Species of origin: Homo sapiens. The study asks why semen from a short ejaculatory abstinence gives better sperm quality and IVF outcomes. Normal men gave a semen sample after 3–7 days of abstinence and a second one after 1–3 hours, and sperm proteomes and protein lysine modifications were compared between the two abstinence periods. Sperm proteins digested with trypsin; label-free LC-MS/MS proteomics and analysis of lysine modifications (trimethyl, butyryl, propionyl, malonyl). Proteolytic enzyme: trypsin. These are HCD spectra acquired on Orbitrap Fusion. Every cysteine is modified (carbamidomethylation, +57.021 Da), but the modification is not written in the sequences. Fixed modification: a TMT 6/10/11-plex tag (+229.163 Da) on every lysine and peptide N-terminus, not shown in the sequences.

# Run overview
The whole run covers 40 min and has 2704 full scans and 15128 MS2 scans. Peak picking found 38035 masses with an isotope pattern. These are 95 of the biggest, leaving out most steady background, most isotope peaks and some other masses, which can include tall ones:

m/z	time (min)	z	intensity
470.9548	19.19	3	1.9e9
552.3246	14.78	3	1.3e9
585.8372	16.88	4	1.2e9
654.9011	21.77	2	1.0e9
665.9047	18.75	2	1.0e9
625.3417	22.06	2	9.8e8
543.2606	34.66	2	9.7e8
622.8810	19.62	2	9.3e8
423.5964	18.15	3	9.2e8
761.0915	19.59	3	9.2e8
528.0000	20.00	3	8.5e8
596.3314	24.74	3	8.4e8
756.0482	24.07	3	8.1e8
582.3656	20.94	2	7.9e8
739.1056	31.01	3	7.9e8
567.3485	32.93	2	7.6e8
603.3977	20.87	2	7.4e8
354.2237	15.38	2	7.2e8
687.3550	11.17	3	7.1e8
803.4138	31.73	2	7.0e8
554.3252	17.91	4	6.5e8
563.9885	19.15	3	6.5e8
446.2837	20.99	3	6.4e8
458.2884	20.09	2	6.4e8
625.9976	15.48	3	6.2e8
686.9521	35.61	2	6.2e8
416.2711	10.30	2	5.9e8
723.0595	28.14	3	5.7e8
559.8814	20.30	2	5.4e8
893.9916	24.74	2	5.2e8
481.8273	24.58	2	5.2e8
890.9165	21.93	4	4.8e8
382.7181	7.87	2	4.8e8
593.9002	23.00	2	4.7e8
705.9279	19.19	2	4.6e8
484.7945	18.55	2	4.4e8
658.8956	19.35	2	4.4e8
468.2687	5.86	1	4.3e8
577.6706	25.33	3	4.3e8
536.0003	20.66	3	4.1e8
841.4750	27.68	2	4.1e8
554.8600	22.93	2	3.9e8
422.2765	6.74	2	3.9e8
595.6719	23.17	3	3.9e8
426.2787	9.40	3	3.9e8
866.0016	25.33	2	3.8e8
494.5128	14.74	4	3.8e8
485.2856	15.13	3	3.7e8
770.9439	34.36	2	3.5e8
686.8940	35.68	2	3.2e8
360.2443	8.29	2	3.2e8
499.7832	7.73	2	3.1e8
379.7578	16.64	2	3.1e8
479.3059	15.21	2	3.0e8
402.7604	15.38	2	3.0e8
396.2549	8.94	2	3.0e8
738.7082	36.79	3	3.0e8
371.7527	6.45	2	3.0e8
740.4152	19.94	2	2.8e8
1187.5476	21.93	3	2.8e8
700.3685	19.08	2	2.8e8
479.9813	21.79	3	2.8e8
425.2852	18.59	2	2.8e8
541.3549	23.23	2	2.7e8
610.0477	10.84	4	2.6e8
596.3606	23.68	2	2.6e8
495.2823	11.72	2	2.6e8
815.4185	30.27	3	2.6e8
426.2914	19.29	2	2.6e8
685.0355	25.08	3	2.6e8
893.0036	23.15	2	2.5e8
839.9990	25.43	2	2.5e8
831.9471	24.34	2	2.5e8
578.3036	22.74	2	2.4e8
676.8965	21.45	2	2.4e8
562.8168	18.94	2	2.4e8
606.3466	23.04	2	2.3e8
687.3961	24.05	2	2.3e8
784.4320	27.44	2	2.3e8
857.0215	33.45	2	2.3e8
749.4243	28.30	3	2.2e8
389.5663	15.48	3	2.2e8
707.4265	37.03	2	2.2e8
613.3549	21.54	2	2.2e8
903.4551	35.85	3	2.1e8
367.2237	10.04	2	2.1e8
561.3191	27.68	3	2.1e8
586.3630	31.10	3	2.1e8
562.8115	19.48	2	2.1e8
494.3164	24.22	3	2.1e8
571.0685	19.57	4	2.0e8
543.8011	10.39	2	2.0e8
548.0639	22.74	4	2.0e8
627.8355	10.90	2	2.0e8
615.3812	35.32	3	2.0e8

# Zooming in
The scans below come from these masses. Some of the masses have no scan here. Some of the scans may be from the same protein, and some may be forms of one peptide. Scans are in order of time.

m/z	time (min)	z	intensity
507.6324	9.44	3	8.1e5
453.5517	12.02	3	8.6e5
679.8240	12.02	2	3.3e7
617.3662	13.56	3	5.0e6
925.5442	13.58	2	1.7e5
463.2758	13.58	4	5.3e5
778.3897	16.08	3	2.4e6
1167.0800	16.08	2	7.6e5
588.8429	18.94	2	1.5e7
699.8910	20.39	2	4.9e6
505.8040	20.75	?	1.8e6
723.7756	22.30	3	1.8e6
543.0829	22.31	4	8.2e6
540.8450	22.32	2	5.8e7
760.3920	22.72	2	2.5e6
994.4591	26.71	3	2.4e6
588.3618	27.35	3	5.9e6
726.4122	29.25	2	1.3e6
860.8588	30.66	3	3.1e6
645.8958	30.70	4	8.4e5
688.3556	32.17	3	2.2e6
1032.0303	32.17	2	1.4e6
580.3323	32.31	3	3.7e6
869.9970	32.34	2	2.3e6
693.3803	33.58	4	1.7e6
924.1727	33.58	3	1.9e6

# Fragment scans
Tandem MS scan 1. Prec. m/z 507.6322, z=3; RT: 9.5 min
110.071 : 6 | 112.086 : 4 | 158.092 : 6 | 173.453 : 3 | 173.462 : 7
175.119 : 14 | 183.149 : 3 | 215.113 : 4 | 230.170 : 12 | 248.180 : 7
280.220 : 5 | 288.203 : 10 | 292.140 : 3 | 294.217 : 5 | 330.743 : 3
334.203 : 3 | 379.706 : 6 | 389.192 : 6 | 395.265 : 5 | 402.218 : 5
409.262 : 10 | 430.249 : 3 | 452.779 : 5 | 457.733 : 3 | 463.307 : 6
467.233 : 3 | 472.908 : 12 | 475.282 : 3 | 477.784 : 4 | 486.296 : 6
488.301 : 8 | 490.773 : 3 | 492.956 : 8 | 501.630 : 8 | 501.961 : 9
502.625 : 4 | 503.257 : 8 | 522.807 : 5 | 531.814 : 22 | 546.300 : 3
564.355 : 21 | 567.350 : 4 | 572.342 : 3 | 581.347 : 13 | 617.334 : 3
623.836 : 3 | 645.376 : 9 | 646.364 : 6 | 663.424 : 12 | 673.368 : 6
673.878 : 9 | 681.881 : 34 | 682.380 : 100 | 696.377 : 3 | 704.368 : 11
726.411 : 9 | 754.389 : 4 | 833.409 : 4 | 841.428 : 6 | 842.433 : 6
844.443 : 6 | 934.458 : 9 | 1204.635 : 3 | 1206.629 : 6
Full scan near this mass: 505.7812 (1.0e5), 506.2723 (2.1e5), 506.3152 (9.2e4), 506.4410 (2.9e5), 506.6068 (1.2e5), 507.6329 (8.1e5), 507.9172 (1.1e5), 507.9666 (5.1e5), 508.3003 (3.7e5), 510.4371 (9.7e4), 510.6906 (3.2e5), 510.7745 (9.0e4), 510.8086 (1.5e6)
Peak assignments: 175.119 y1, 546.300 y5, 617.334 y6, 704.368 y7, 833.409 y8, 934.458 y9, 294.217 b1^2, 409.262 b3^2, 452.779 b4^2, 488.301 b5^2, 531.814 b6^2, 581.347 b7^2, 645.376 b8^2, 158.092 y1-17, 215.113 y2-17, 522.807 b6-18^2, 572.342 b7-18^2, 501.630 parent-18^3, 501.961 parent-17^3, 112.086 imm. R-17, 230.170 intact tag
Candidates:
1. KTESASVQGR, 0.99

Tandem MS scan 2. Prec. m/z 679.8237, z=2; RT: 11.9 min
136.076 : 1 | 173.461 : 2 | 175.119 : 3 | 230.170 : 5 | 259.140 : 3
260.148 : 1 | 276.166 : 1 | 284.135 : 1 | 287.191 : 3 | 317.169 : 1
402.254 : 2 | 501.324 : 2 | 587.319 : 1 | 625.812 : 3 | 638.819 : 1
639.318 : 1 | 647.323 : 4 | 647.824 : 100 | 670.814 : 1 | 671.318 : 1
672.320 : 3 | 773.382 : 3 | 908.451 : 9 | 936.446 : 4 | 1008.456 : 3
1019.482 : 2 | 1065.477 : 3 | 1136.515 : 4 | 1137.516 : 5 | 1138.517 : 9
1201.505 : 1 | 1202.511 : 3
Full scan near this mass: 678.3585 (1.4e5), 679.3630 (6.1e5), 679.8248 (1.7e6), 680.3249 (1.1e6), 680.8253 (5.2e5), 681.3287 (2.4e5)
Peak assignments: 175.119 y1, 276.166 y2, 287.191 b1, 773.382 b5, 936.446 b6, 259.140 y2-17, 1008.456 y8-64, 1019.482 b7-64, 1065.477 b7-18, 908.451 a6, 647.824 parent-64^2, 670.814 parent-18^2, 136.076 imm. Y, 230.170 intact tag, 671.318 parent-18^2 iso1
Candidates:
1. GPCQTYM(+15.99)TR, 0.90

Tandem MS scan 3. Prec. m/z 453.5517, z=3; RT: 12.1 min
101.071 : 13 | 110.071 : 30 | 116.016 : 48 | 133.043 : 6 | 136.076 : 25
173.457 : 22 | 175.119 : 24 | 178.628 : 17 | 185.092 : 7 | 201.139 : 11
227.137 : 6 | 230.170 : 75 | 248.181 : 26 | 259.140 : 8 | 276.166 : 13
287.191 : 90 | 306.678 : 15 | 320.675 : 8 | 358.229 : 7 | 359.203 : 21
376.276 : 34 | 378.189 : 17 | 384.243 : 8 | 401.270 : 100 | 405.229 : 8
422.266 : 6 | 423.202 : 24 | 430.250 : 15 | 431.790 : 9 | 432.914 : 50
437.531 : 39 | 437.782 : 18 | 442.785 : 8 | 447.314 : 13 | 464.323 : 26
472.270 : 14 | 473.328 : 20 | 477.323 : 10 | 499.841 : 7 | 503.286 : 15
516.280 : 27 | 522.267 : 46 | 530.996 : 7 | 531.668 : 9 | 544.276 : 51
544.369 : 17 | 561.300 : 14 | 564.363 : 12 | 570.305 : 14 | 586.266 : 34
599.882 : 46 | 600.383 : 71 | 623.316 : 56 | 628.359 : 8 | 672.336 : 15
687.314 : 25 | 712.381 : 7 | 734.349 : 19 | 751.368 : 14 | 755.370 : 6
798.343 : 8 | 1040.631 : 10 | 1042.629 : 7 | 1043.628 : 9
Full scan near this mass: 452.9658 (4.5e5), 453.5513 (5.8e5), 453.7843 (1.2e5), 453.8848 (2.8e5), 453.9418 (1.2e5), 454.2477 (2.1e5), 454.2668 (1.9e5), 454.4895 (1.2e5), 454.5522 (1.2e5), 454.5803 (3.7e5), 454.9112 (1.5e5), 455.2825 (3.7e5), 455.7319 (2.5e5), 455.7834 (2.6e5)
The same neutral mass as scan 2, in a different charge state and at about the same time. Shared peaks include scan 2's b1, y1 and y2.
Peak assignments: 175.119 y1, 276.166 y2, 423.202 y3, 586.266 y4, 687.314 y5, 287.191 b1, 384.243 b2, 544.276 b3, 672.336 b4, 259.140 y2-17, 359.203 y3-64, 522.267 y4-64, 623.316 y5-64, 798.343 y6-17, 755.370 b5-18, 516.280 a3, 101.071 imm. Q, 133.043 imm. C(cam), 136.076 imm. Y, 230.170 intact tag
Candidates:
1. GPCQTYM(+15.99)TR, 0.99

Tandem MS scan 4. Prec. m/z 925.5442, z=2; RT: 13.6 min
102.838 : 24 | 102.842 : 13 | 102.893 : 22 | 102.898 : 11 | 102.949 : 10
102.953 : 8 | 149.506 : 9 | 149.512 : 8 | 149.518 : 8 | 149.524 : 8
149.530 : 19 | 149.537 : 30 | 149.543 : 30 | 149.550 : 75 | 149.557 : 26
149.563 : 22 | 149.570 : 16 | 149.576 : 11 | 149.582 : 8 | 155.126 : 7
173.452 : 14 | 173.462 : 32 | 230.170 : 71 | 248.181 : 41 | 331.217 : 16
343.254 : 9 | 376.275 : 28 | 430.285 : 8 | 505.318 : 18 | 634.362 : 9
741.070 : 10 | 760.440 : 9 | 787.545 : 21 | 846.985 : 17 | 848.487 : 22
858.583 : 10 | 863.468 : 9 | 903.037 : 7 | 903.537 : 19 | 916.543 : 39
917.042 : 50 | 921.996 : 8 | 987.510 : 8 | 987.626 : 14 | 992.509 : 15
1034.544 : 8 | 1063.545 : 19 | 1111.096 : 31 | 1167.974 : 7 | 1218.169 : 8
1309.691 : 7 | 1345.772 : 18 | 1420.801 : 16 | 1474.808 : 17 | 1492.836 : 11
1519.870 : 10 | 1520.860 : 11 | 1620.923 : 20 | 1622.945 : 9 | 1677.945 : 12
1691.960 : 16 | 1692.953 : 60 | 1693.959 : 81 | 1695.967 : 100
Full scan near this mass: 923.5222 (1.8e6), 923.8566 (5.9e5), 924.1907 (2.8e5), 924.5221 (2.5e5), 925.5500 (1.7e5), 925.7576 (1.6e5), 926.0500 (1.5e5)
Peak assignments: 376.275 y1, 505.318 y2, 634.362 y3, 863.468 y5, 992.509 y6, 1063.545 y7, 1420.801 y8, 1519.870 y9, 760.440 y9^2, 331.217 b1, 430.285 b2, 787.545 b3, 858.583 b4, 987.626 b5, 1345.772 b8, 1474.808 b9, 916.543 parent-18^2, 230.170 intact tag, 917.042 parent-18^2 iso1, 1520.860 y9 iso1
Candidates:
1. TVKAETQEEK, 0.99

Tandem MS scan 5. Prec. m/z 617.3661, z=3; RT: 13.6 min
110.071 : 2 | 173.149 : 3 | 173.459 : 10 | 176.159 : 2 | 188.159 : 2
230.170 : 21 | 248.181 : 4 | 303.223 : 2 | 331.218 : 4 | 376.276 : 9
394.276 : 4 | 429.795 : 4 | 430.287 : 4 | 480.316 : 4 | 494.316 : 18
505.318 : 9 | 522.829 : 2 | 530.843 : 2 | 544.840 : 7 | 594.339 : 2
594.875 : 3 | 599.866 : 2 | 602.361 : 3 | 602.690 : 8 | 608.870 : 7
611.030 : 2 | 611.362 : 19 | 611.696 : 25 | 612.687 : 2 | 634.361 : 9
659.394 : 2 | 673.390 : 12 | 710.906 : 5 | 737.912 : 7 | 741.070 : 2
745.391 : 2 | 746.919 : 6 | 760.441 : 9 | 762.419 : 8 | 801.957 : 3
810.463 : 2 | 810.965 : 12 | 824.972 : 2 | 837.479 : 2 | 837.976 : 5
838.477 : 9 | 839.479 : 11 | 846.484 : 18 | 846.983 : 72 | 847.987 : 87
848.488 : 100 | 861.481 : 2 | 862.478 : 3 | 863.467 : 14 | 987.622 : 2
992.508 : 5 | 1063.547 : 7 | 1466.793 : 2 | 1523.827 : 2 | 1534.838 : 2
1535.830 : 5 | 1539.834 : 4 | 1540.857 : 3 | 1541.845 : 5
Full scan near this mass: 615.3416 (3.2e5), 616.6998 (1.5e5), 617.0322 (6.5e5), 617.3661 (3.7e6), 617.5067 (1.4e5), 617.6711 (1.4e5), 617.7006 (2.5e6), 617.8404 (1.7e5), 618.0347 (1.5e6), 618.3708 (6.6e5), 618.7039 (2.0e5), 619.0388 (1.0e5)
Same neutral mass as scan 4, at another charge and at about the same time. Shared peaks include that scan's b5, y1, y2, y3, y5, y6, y7 and y9^2.
Peak assignments: 376.276 y1, 505.318 y2, 634.361 y3, 762.419 y4, 863.467 y5, 992.508 y6, 1063.547 y7, 710.906 y8^2, 760.441 y9^2, 331.218 b1, 430.287 b2, 394.276 b3^2, 429.795 b4^2, 987.622 b5, 494.316 b5^2, 544.840 b6^2, 608.870 b7^2, 673.390 b8^2, 737.912 b9^2, 745.391 y4-17, 599.866 b7-18^2, 303.223 a1, 611.362 parent-18^3, 611.696 parent-17^3, 659.394 int. KAET, 230.170 intact tag
Candidates:
1. TVKAETQEEK, 0.99

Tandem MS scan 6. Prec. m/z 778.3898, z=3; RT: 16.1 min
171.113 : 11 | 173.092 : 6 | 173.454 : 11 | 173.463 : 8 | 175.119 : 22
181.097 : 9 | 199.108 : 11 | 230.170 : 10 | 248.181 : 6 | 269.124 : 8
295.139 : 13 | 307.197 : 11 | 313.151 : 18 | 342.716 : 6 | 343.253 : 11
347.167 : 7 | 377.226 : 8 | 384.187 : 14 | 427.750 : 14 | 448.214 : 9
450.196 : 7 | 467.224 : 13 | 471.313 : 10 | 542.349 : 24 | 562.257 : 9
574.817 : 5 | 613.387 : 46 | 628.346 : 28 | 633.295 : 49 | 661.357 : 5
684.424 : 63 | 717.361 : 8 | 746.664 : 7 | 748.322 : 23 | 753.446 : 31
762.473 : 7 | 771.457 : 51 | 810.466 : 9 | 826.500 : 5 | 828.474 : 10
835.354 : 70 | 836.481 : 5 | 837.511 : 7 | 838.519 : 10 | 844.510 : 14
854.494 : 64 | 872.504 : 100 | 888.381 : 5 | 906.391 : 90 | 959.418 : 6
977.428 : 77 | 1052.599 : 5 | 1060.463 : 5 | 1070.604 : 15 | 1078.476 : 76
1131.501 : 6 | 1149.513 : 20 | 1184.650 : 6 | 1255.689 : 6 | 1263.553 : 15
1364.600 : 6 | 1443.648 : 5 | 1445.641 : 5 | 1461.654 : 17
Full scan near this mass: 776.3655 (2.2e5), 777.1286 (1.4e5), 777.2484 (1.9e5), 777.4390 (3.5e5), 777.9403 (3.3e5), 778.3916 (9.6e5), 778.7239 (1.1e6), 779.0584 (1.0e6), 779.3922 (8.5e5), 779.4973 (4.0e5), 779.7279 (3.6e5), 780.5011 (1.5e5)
Peak assignments: 175.119 y1, 347.167 y3, 448.214 y4, 562.257 y5, 633.295 y6, 748.322 y7, 835.354 y8, 906.391 y9, 977.428 y10, 1078.476 y11, 1149.513 y12, 1263.553 y13, 1364.600 y14, 1461.654 y15, 343.253 b1, 471.313 b2, 542.349 b3, 613.387 b4, 684.424 b5, 771.457 b6, 872.504 b7, 1070.604 b9, 1184.650 b10, 1255.689 b11, 888.381 y9-18, 959.418 y10-18, 1060.463 y11-18, 1131.501 y12-18, 1443.648 y15-18, 753.446 b6-18, 854.494 b7-18, 1052.599 b9-18, 844.510 a7, 171.113 int. TP-28, 173.092 int. AT, 181.097 int. TP-18, 199.108 int. TP, 295.139 int. PTN-18, 313.151 int. PTN, 384.187 int. PTNA, 230.170 intact tag
Candidates:
1. IQAAASTPTNATAASDANTGDR, 0.99

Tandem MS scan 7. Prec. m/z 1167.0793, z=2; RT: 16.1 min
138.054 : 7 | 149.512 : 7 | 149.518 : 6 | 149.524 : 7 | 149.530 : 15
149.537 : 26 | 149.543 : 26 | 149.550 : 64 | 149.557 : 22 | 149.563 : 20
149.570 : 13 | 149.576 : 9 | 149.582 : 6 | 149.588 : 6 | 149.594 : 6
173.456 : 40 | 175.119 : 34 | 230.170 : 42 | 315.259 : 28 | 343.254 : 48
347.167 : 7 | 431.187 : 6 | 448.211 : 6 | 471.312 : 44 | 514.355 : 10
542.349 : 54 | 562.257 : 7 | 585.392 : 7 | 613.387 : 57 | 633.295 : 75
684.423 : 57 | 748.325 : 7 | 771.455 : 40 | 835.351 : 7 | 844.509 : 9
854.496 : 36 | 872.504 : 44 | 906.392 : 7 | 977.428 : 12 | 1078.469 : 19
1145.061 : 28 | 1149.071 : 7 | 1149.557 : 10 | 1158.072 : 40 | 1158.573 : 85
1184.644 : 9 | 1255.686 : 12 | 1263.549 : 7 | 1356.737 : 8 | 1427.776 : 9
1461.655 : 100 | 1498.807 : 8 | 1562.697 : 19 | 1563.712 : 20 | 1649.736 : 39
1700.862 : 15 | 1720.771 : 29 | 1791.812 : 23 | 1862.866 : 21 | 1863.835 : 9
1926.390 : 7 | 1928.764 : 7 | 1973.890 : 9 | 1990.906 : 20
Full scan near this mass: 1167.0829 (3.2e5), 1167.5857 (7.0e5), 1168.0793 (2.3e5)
Same neutral mass as scan 6, in a different charge state and at about the same time. Recurring here: scan 6's y6, y7, y8, y9, y10, y11, y13 and y15.
Peak assignments: 175.119 y1, 347.167 y3, 448.211 y4, 562.257 y5, 633.295 y6, 748.325 y7, 835.351 y8, 906.392 y9, 977.428 y10, 1078.469 y11, 1263.549 y13, 1461.655 y15, 1562.697 y16, 1649.736 y17, 1720.771 y18, 1791.812 y19, 1990.906 y21, 343.254 b1, 471.312 b2, 542.349 b3, 613.387 b4, 684.423 b5, 771.455 b6, 872.504 b7, 1184.644 b10, 1255.686 b11, 1356.737 b12, 1427.776 b13, 1498.807 b14, 1700.862 b16, 431.187 y4-17, 1973.890 y21-17, 854.496 b7-18, 315.259 a1, 514.355 a3, 585.392 a4, 844.509 a7, 1158.072 parent-18^2, 1158.573 parent-17^2, 230.170 intact tag, 1563.712 y16 iso1
Candidates:
1. IQAAASTPTNATAASDANTGDR, 0.99

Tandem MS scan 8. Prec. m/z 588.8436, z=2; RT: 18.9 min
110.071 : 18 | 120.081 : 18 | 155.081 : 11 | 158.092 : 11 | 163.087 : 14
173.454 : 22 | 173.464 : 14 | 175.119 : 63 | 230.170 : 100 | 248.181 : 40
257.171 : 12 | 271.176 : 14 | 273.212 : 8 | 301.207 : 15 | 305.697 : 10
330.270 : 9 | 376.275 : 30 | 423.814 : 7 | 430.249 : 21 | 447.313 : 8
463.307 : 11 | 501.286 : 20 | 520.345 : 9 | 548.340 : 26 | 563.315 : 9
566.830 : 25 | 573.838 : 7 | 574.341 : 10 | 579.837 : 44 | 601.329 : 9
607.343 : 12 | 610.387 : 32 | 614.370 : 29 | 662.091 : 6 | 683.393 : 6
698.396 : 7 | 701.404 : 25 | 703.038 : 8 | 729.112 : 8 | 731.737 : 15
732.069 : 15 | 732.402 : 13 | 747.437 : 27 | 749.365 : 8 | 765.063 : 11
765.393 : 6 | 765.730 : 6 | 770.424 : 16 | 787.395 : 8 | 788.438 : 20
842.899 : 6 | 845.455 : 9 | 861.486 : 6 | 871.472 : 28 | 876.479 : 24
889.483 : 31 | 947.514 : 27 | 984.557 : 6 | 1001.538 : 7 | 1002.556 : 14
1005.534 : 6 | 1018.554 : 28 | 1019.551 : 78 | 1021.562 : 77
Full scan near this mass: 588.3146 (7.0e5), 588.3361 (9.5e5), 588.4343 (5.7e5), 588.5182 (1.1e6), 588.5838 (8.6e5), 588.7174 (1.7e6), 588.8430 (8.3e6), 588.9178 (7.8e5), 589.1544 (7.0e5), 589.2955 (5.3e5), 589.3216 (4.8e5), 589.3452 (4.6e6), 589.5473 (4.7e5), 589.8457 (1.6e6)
Peak assignments: 175.119 y1, 563.315 y5, 747.437 y7, 876.479 y8, 301.207 b1, 430.249 b2, 501.286 b3, 614.370 b4, 701.404 b5, 788.438 b6, 889.483 b7, 158.092 y1-17, 271.176 y2-17, 683.393 b5-18, 770.424 b6-18, 871.472 b7-18, 984.557 b8-18, 273.212 a1, 861.486 a7, 579.837 parent-18^2, 230.170 intact tag
Candidates:
1. AEALSSTLR, 0.99

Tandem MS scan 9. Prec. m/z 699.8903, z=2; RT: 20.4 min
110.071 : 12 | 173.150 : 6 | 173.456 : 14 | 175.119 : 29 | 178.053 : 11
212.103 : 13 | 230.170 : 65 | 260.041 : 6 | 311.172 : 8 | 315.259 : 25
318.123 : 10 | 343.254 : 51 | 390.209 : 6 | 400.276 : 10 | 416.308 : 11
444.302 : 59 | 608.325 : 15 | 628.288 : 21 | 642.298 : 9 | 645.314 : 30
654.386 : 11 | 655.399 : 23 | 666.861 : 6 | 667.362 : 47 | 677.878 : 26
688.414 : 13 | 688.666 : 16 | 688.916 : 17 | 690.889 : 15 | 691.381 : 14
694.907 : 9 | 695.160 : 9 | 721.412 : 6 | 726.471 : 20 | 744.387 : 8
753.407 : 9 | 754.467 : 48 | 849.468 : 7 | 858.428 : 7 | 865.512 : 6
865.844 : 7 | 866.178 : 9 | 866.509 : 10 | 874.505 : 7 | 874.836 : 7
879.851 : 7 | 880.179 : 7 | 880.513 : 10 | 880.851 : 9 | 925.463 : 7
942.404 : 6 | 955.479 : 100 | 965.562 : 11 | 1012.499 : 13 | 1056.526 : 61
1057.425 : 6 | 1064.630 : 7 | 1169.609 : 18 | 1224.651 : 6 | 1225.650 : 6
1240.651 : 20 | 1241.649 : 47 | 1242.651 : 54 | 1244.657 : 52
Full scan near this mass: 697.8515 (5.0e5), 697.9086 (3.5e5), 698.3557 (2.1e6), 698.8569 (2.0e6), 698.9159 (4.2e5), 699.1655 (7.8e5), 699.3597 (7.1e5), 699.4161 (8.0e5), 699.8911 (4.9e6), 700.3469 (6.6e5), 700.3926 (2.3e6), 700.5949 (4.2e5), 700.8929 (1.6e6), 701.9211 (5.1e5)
Peak assignments: 175.119 y1, 645.314 y5, 744.387 y6, 858.428 y7, 955.479 y8, 1056.526 y9, 343.254 b1, 444.302 b2, 655.399 b4, 754.467 b5, 965.562 b7, 1064.630 b8, 1224.651 b9, 318.123 y2-17, 628.288 y5-17, 315.259 a1, 416.308 a2, 726.471 a5, 690.889 parent-18^2, 691.381 parent-17^2, 212.103 int. PN, 311.172 int. PNV, 230.170 intact tag, 1225.650 b9 iso1
Candidates:
1. LTPNVPNVCR, 0.99

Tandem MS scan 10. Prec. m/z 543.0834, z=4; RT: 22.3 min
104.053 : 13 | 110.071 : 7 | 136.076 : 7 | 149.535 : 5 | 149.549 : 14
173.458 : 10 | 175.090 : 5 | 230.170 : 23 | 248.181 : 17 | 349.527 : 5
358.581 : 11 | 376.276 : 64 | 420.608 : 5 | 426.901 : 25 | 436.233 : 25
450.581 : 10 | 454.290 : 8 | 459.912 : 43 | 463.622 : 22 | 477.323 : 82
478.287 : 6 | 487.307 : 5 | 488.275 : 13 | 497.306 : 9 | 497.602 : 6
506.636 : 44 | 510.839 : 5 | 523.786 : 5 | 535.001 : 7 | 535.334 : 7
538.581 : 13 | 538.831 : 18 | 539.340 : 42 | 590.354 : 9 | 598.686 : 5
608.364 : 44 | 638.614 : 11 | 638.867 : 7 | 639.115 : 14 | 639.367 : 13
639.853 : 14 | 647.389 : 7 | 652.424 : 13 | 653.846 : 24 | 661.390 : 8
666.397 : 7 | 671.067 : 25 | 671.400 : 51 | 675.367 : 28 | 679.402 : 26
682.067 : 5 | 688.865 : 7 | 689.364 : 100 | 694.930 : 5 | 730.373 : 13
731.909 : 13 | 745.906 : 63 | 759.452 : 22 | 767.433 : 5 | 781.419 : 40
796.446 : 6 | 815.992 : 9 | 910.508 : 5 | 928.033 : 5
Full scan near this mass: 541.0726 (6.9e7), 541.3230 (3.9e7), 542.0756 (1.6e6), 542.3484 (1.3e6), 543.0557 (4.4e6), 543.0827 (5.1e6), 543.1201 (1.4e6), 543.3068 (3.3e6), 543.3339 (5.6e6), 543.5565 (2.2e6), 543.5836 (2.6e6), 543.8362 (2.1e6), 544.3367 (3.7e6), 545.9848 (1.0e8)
Peak assignments: 376.276 y1, 539.340 y2, 652.424 y3, 910.508 y5, 358.581 b3^3, 420.608 b4^3, 694.930 b5^2, 463.622 b5^3, 759.452 b6^2, 506.636 b6^3, 815.992 b7^2, 598.686 b8^3, 538.581 parent-18^4, 538.831 parent-17^4, 136.076 imm. Y, 230.170 intact tag
Candidates:
1. KKEWEELYK, 0.99

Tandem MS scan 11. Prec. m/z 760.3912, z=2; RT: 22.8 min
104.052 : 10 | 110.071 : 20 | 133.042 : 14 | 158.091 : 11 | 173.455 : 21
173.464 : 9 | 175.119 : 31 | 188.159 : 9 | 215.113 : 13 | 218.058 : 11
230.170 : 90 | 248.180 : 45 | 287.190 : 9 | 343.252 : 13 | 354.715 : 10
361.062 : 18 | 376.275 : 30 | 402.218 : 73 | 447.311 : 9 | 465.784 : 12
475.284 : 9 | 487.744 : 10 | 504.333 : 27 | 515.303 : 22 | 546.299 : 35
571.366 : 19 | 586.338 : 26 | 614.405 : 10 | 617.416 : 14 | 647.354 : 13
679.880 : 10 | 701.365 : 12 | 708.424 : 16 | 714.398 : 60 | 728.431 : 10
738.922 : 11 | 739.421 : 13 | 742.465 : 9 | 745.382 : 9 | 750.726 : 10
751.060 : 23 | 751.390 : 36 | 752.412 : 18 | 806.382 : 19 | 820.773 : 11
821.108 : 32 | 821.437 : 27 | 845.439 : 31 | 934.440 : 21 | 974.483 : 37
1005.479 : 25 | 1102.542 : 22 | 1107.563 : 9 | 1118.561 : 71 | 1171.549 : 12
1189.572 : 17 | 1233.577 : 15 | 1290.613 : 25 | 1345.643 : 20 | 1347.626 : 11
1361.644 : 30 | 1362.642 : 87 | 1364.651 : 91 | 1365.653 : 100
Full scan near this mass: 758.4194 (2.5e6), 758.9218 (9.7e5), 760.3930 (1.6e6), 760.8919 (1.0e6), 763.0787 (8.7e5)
Peak assignments: 175.119 y1, 546.299 y5, 806.382 y7, 934.440 y8, 1005.479 y9, 1118.561 y10, 1233.577 y11, 287.190 b1, 402.218 b2, 515.303 b3, 586.338 b4, 714.398 b5, 845.439 b6, 974.483 b7, 1102.542 b8, 1189.572 b9, 158.091 y1-17, 215.113 y2-17, 751.390 parent-18^2, 104.052 imm. M, 230.170 intact tag
Candidates:
1. GDLAQMEQSVGR, 0.99

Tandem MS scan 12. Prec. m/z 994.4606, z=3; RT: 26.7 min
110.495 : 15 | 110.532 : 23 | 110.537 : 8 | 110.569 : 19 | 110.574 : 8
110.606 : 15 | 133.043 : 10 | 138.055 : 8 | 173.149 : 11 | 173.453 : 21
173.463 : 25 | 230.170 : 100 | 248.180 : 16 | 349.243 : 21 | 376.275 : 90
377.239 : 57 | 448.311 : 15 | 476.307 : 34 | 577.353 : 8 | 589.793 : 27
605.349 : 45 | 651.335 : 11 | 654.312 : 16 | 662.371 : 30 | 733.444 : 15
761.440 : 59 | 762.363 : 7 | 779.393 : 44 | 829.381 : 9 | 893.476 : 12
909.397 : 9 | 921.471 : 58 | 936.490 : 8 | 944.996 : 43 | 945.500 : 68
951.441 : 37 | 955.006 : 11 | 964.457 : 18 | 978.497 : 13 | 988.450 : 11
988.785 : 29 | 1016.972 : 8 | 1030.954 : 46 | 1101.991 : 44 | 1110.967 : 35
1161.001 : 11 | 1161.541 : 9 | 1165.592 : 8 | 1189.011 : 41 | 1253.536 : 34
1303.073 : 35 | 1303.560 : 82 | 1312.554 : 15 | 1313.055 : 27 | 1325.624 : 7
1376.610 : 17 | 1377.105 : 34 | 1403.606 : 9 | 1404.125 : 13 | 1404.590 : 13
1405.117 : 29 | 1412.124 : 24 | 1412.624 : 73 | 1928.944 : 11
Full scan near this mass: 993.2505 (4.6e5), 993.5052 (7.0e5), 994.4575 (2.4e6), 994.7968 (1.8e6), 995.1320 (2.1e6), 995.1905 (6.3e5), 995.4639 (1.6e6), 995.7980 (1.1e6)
Peak assignments: 376.275 y1, 651.335 y3, 779.393 y4, 951.441 y6, 589.793 y8^2, 654.312 y9^2, 1030.954 y15^2, 1110.967 y16^2, 1189.011 y18^2, 1253.536 y19^2, 1303.073 y20^2, 377.239 b1, 476.307 b2, 605.349 b3, 662.371 b4, 761.440 b5, 921.471 b6, 1165.592 b8, 1325.624 b9, 1101.991 b17^2, 1303.560 b20^2, 762.363 y4-17, 349.243 a1, 448.311 a2, 577.353 a3, 733.444 a5, 893.476 a6, 988.450 parent-18^3, 988.785 parent-17^3, 133.043 imm. C(cam), 230.170 intact tag
Candidates:
1. FVEGVCPFCGYEEARGDQCDK, 0.99

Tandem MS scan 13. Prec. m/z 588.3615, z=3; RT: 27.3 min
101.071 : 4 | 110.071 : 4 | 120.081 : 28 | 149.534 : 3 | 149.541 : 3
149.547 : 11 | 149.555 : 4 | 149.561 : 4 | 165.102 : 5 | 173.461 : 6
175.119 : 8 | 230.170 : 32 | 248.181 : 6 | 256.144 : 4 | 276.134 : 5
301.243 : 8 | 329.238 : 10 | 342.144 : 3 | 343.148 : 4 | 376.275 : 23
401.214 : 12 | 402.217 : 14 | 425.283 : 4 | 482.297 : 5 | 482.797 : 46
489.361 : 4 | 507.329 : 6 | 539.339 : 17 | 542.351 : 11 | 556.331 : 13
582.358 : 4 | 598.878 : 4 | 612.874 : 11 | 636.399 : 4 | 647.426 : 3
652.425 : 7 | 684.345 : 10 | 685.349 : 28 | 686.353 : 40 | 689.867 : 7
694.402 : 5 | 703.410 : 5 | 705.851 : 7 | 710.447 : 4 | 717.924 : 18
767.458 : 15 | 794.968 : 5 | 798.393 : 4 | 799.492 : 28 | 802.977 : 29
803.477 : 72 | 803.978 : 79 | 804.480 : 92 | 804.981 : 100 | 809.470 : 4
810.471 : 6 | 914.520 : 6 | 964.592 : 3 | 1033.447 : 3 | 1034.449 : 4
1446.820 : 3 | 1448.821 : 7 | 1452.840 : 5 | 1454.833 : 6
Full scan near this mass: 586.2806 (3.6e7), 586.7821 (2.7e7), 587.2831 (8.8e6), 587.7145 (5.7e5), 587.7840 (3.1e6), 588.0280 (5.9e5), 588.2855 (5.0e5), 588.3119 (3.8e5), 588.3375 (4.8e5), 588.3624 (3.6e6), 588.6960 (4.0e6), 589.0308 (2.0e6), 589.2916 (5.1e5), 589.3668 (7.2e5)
Peak assignments: 376.275 y1, 539.339 y2, 652.425 y3, 799.492 y4, 914.520 y5, 717.924 y7^2, 329.238 b1, 425.283 b3^2, 964.592 b4, 482.797 b4^2, 556.331 b5^2, 612.874 b6^2, 694.402 b7^2, 301.243 a1, 582.358 parent-18^3, 120.081 imm. F, 230.170 intact tag
Candidates:
1. VYKDFLYK, 0.99

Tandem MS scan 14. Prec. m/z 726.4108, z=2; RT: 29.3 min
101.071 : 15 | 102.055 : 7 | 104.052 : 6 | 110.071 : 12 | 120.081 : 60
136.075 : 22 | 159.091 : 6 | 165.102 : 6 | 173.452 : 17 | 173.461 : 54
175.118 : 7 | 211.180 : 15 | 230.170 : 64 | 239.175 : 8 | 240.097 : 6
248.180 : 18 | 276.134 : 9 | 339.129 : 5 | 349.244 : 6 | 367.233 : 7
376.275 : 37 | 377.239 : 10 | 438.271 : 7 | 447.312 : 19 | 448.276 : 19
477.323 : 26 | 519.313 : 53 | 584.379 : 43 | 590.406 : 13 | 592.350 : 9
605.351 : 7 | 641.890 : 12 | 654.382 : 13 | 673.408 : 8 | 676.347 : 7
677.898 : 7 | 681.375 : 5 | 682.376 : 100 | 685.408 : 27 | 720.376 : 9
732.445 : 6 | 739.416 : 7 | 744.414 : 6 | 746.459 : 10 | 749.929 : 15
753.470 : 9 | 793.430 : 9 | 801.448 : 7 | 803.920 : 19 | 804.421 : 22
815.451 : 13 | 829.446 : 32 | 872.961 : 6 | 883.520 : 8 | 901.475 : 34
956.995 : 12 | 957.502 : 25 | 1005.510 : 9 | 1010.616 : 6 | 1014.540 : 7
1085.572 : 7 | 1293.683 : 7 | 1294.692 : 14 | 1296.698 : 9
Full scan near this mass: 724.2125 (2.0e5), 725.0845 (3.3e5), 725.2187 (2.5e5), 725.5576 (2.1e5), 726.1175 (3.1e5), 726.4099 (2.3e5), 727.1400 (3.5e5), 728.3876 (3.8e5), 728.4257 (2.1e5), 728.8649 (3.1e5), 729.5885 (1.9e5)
Peak assignments: 376.275 y1, 447.312 y2, 732.445 y5, 377.239 b1, 605.351 b3, 720.376 b4, 1005.510 b7, 815.451 b5-18, 349.244 a1, 120.081 imm. F, 230.170 intact tag
Candidates:
1. FLDDLGN(+0.98)AK, 0.55

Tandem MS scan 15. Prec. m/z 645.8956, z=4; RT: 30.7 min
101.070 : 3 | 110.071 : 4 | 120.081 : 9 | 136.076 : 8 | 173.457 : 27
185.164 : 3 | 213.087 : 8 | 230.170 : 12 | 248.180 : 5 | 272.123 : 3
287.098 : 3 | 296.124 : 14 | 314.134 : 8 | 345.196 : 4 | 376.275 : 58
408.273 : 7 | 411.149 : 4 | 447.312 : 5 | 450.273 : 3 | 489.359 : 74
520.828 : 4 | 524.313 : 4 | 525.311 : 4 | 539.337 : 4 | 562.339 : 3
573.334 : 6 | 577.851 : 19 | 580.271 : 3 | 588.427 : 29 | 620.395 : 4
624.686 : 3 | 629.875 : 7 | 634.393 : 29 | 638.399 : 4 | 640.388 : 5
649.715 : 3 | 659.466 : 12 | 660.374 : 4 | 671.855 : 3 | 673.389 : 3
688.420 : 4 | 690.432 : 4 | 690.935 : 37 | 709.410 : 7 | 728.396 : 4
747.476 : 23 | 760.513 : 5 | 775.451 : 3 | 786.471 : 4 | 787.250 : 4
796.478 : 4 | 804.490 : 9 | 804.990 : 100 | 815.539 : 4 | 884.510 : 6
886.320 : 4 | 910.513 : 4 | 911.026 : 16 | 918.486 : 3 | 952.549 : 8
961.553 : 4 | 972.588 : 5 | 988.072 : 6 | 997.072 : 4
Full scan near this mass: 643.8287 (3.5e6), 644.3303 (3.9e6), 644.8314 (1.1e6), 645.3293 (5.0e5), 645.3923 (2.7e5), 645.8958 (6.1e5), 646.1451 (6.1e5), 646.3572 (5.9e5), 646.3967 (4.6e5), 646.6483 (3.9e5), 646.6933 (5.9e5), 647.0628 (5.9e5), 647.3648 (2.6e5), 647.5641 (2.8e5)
Peak assignments: 376.275 y1, 489.359 y2, 588.427 y3, 659.466 y4, 760.513 y5, 972.588 y7, 345.196 b1, 815.539 b3, 408.273 b3^2, 520.828 b5^2, 577.851 b6^2, 634.393 b7^2, 690.935 b8^2, 747.476 b9^2, 804.990 b10^2, 911.026 b12^2, 961.553 b13^2, 997.072 b14^2, 796.478 b10-17^2, 952.549 b13-18^2, 988.072 b14-18^2, 213.087 int. DP, 296.124 int. PDT-18, 314.134 int. PDT, 101.070 imm. Q, 230.170 intact tag
Candidates:
1. DIKPQNLLLDPDTAVLK, 0.99

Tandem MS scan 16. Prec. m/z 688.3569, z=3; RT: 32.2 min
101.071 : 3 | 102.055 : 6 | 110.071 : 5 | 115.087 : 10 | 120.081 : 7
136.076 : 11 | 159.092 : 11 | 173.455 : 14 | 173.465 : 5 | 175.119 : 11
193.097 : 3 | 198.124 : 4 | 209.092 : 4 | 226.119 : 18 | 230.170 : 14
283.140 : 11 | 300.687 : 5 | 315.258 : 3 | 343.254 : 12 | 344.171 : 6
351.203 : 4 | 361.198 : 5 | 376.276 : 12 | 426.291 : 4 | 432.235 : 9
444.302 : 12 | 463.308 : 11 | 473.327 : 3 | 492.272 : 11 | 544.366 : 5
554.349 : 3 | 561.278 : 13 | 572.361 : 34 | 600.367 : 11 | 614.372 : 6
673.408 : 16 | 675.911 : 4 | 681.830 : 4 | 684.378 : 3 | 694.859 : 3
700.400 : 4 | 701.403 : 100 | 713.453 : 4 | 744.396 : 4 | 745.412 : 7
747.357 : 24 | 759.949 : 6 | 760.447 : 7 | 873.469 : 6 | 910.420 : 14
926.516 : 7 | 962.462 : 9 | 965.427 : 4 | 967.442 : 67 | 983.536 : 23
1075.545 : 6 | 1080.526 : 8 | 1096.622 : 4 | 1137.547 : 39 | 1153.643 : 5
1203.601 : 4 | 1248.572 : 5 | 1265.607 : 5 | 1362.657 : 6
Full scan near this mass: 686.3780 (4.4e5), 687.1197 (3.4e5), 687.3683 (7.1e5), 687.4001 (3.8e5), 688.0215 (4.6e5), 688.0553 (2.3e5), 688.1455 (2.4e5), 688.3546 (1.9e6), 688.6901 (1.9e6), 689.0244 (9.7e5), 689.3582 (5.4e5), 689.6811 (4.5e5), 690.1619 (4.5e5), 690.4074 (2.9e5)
Peak assignments: 175.119 y1, 361.198 y2, 432.235 y3, 561.278 y4, 747.357 y5, 910.420 y6, 967.442 y7, 1080.526 y8, 1137.547 y9, 1265.607 y10, 1362.657 y11, 681.830 y11^2, 343.254 b1, 444.302 b2, 572.361 b3, 701.403 b4, 926.516 b6, 983.536 b7, 1096.622 b8, 1153.643 b9, 344.171 y2-17, 1248.572 y10-17, 426.291 b2-18, 554.349 b3-18, 684.378 b4-17, 315.258 a1, 544.366 a3, 673.408 a4, 198.124 int. PQ-28, 226.119 int. PQ, 283.140 int. PQG, 101.071 imm. Q, 102.055 imm. E, 136.076 imm. Y, 159.092 imm. W, 230.170 intact tag
Candidates:
1. ITQEPQGLGYWEAWR, 0.99

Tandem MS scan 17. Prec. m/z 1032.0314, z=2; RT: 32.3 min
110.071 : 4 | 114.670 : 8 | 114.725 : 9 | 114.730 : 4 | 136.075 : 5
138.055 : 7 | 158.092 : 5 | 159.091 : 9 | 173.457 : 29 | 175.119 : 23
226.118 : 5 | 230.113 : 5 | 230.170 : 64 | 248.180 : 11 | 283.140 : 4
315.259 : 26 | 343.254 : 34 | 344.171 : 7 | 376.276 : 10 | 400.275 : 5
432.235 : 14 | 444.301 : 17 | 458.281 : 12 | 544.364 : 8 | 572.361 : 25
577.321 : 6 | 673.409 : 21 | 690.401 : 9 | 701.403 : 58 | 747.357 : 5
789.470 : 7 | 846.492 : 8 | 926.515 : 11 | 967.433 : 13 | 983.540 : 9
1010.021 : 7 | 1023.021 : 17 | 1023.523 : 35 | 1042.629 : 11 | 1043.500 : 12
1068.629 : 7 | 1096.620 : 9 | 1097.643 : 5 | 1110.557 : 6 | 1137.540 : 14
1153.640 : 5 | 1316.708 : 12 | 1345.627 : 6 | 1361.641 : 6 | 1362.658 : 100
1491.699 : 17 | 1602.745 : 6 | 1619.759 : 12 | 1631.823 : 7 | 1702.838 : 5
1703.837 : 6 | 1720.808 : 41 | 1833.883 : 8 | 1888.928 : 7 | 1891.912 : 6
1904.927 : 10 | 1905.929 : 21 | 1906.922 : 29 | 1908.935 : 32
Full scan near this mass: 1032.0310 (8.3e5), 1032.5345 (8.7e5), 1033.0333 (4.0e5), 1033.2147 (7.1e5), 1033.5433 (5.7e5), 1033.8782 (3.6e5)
The same neutral mass as scan 16, in a different charge state and at about the same time. Recurring here: scan 16's b8, b9, y1, y3, y5, y7, y9 and y11.
Peak assignments: 175.119 y1, 432.235 y3, 747.357 y5, 967.433 y7, 1137.540 y9, 1362.658 y11, 1491.699 y12, 1619.759 y13, 1720.808 y14, 343.254 b1, 444.301 b2, 572.361 b3, 701.403 b4, 926.515 b6, 983.540 b7, 1096.620 b8, 1153.640 b9, 1316.708 b10, 1631.823 b12, 1888.928 b14, 158.092 y1-17, 344.171 y2-17, 1345.627 y11-17, 1602.745 y13-17, 315.259 a1, 544.364 a3, 673.409 a4, 1068.629 a8, 1023.021 parent-18^2, 1023.523 parent-17^2, 226.118 int. PQ, 230.113 int. TQ, 283.140 int. PQG, 136.075 imm. Y, 159.091 imm. W, 230.170 intact tag
Candidates:
1. ITQEPQGLGYWEAWR, 0.99

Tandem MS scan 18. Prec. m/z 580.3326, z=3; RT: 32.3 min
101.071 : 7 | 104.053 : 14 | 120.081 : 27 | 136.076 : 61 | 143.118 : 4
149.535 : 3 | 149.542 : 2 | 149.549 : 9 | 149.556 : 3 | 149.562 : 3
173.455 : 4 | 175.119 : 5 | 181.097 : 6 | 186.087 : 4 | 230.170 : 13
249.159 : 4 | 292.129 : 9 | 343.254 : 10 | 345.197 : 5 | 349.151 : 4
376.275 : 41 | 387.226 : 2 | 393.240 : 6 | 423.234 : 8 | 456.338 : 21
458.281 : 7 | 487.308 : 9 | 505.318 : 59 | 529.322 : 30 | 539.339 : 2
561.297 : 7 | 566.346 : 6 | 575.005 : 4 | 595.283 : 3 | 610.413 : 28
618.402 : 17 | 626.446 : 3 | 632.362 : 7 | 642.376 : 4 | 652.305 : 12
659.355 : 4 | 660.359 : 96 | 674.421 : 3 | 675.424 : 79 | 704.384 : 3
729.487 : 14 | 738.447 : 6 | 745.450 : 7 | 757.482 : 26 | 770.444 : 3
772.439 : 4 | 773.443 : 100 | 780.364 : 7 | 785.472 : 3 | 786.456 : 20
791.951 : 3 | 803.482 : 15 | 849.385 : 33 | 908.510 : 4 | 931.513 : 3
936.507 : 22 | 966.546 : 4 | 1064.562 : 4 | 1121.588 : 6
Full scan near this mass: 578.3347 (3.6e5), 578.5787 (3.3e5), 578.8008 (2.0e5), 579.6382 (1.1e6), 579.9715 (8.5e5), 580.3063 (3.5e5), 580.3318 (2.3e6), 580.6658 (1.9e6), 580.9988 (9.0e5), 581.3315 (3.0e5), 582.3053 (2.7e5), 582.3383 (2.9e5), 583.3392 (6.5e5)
Peak assignments: 376.275 y1, 505.318 y2, 618.402 y3, 675.424 y4, 803.482 y5, 966.546 y6, 345.197 b1, 458.281 b2, 529.322 b3, 660.359 b4, 773.443 b5, 936.507 b6, 1064.562 b7, 1121.588 b8, 487.308 y2-18, 785.472 y5-18, 786.456 y5-17, 393.240 y5-18^2, 632.362 a4, 745.450 a5, 908.510 a6, 186.087 int. QG, 292.129 int. YQ, 349.151 int. YQG, 101.071 imm. Q, 104.053 imm. M, 136.076 imm. Y, 230.170 intact tag
Candidates:
1. DIAMLYQGLEK, 0.99

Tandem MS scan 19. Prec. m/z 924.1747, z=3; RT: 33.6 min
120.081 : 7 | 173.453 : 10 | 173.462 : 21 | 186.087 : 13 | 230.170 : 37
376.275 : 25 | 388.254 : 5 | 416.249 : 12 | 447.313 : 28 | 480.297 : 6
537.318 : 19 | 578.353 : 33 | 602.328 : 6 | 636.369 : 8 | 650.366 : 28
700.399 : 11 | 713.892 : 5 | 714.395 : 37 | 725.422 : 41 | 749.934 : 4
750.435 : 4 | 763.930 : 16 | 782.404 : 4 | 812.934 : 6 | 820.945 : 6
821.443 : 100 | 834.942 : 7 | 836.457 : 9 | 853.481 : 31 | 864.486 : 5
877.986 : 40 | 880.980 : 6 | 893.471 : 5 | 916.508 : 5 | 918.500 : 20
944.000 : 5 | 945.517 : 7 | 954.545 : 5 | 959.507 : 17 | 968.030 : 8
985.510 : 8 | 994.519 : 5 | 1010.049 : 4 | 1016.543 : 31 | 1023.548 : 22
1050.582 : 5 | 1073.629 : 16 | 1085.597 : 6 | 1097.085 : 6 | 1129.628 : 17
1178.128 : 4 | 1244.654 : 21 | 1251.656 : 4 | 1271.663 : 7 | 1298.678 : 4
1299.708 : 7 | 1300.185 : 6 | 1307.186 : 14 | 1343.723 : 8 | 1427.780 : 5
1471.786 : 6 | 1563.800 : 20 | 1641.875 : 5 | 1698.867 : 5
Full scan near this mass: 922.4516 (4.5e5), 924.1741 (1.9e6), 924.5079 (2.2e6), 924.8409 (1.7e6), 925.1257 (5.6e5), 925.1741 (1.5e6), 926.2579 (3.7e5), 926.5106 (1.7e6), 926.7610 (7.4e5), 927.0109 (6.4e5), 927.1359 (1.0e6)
Peak assignments: 376.275 y1, 447.313 y2, 578.353 y3, 725.422 y4, 853.481 y5, 1016.543 y6, 1129.628 y7, 1244.654 y8, 1343.723 y9, 1471.786 y10, 1178.128 y15^2, 416.249 b1, 602.328 b2, 480.297 b3^2, 1073.629 b4, 537.318 b4^2, 650.366 b6^2, 1427.780 b7, 714.395 b7^2, 763.930 b8^2, 1641.875 b9, 821.443 b9^2, 877.986 b10^2, 1023.548 b12^2, 1097.085 b13^2, 836.457 y5-17, 812.934 b9-17^2, 388.254 a1, 918.500 parent-17^3, 120.081 imm. F, 230.170 intact tag
Candidates:
1. WWKNPEQVDLYQFMAK, 0.99

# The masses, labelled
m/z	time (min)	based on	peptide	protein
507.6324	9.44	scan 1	KTESASVQGR	RRBP1
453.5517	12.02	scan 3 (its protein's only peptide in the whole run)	GPCQTYM(+15.99)TR	SPINT3 (rests on one peptide)
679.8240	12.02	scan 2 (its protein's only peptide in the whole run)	GPCQTYM(+15.99)TR	SPINT3 (rests on one peptide)
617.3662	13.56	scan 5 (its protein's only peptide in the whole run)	TVKAETQEEK	ZPBP2 (rests on one peptide)
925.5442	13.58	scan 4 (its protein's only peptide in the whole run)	TVKAETQEEK	ZPBP2 (rests on one peptide)
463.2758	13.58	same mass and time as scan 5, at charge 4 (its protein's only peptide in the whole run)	TVKAETQEEK	ZPBP2 (rests on one peptide)
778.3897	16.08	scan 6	IQAAASTPTNATAASDANTGDR	GSK3B
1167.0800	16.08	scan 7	IQAAASTPTNATAASDANTGDR	GSK3B
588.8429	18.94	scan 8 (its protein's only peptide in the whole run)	AEALSSTLR	TSKS (rests on one peptide)
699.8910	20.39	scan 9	LTPNVPNVCR	SPACA3
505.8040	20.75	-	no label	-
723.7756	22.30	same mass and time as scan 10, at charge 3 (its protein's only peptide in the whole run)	KKEWEELYK	CFAP44 (rests on one peptide)
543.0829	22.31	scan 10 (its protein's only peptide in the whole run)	KKEWEELYK	CFAP44 (rests on one peptide)
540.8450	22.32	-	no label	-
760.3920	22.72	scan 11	GDLAQMEQSVGR	QRICH2
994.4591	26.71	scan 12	FVEGVCPFCGYEEARGDQCDK	MARS1
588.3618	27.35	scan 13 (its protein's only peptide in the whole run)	VYKDFLYK	CFAP100 (rests on one peptide)
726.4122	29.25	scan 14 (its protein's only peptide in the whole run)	FLDDLGN(+0.98)AK (uncertain)	BAG2, if the peptide is right (rests on one peptide)
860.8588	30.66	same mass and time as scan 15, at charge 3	DIKPQNLLLDPDTAVLK	GSK3B
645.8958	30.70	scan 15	DIKPQNLLLDPDTAVLK	GSK3B
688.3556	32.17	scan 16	ITQEPQGLGYWEAWR	SPACA3
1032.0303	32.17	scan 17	ITQEPQGLGYWEAWR	SPACA3
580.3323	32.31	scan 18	DIAMLYQGLEK	QRICH2
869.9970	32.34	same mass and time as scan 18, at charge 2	DIAMLYQGLEK	QRICH2
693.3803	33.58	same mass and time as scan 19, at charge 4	WWKNPEQVDLYQFMAK	MARS1
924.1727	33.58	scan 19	WWKNPEQVDLYQFMAK	MARS1

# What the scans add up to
- Scans 6, 7 and 15: 2 peptides of Glycogen synthase kinase-3 beta (GSK3B, P49841). These scans cover residues 181-197 and 384-405 of its 420 residues.
- Scans 9, 16 and 17: 2 peptides of Sperm acrosome membrane-associated protein 3 (SPACA3, Q8IXA5). These scans cover residues 154-163 and 184-198 of its 215 residues.
- Scans 11 and 18: 2 peptides of Glutamine-rich protein 2 (QRICH2, Q9H0J4). These scans cover residues 1294-1304 and 1483-1494 of its 1663 residues.
- Scans 12 and 19: 2 peptides of Methionine--tRNA ligase, cytoplasmic (MARS1, P56192). These scans cover residues 400-420 and 539-554 of its 900 residues.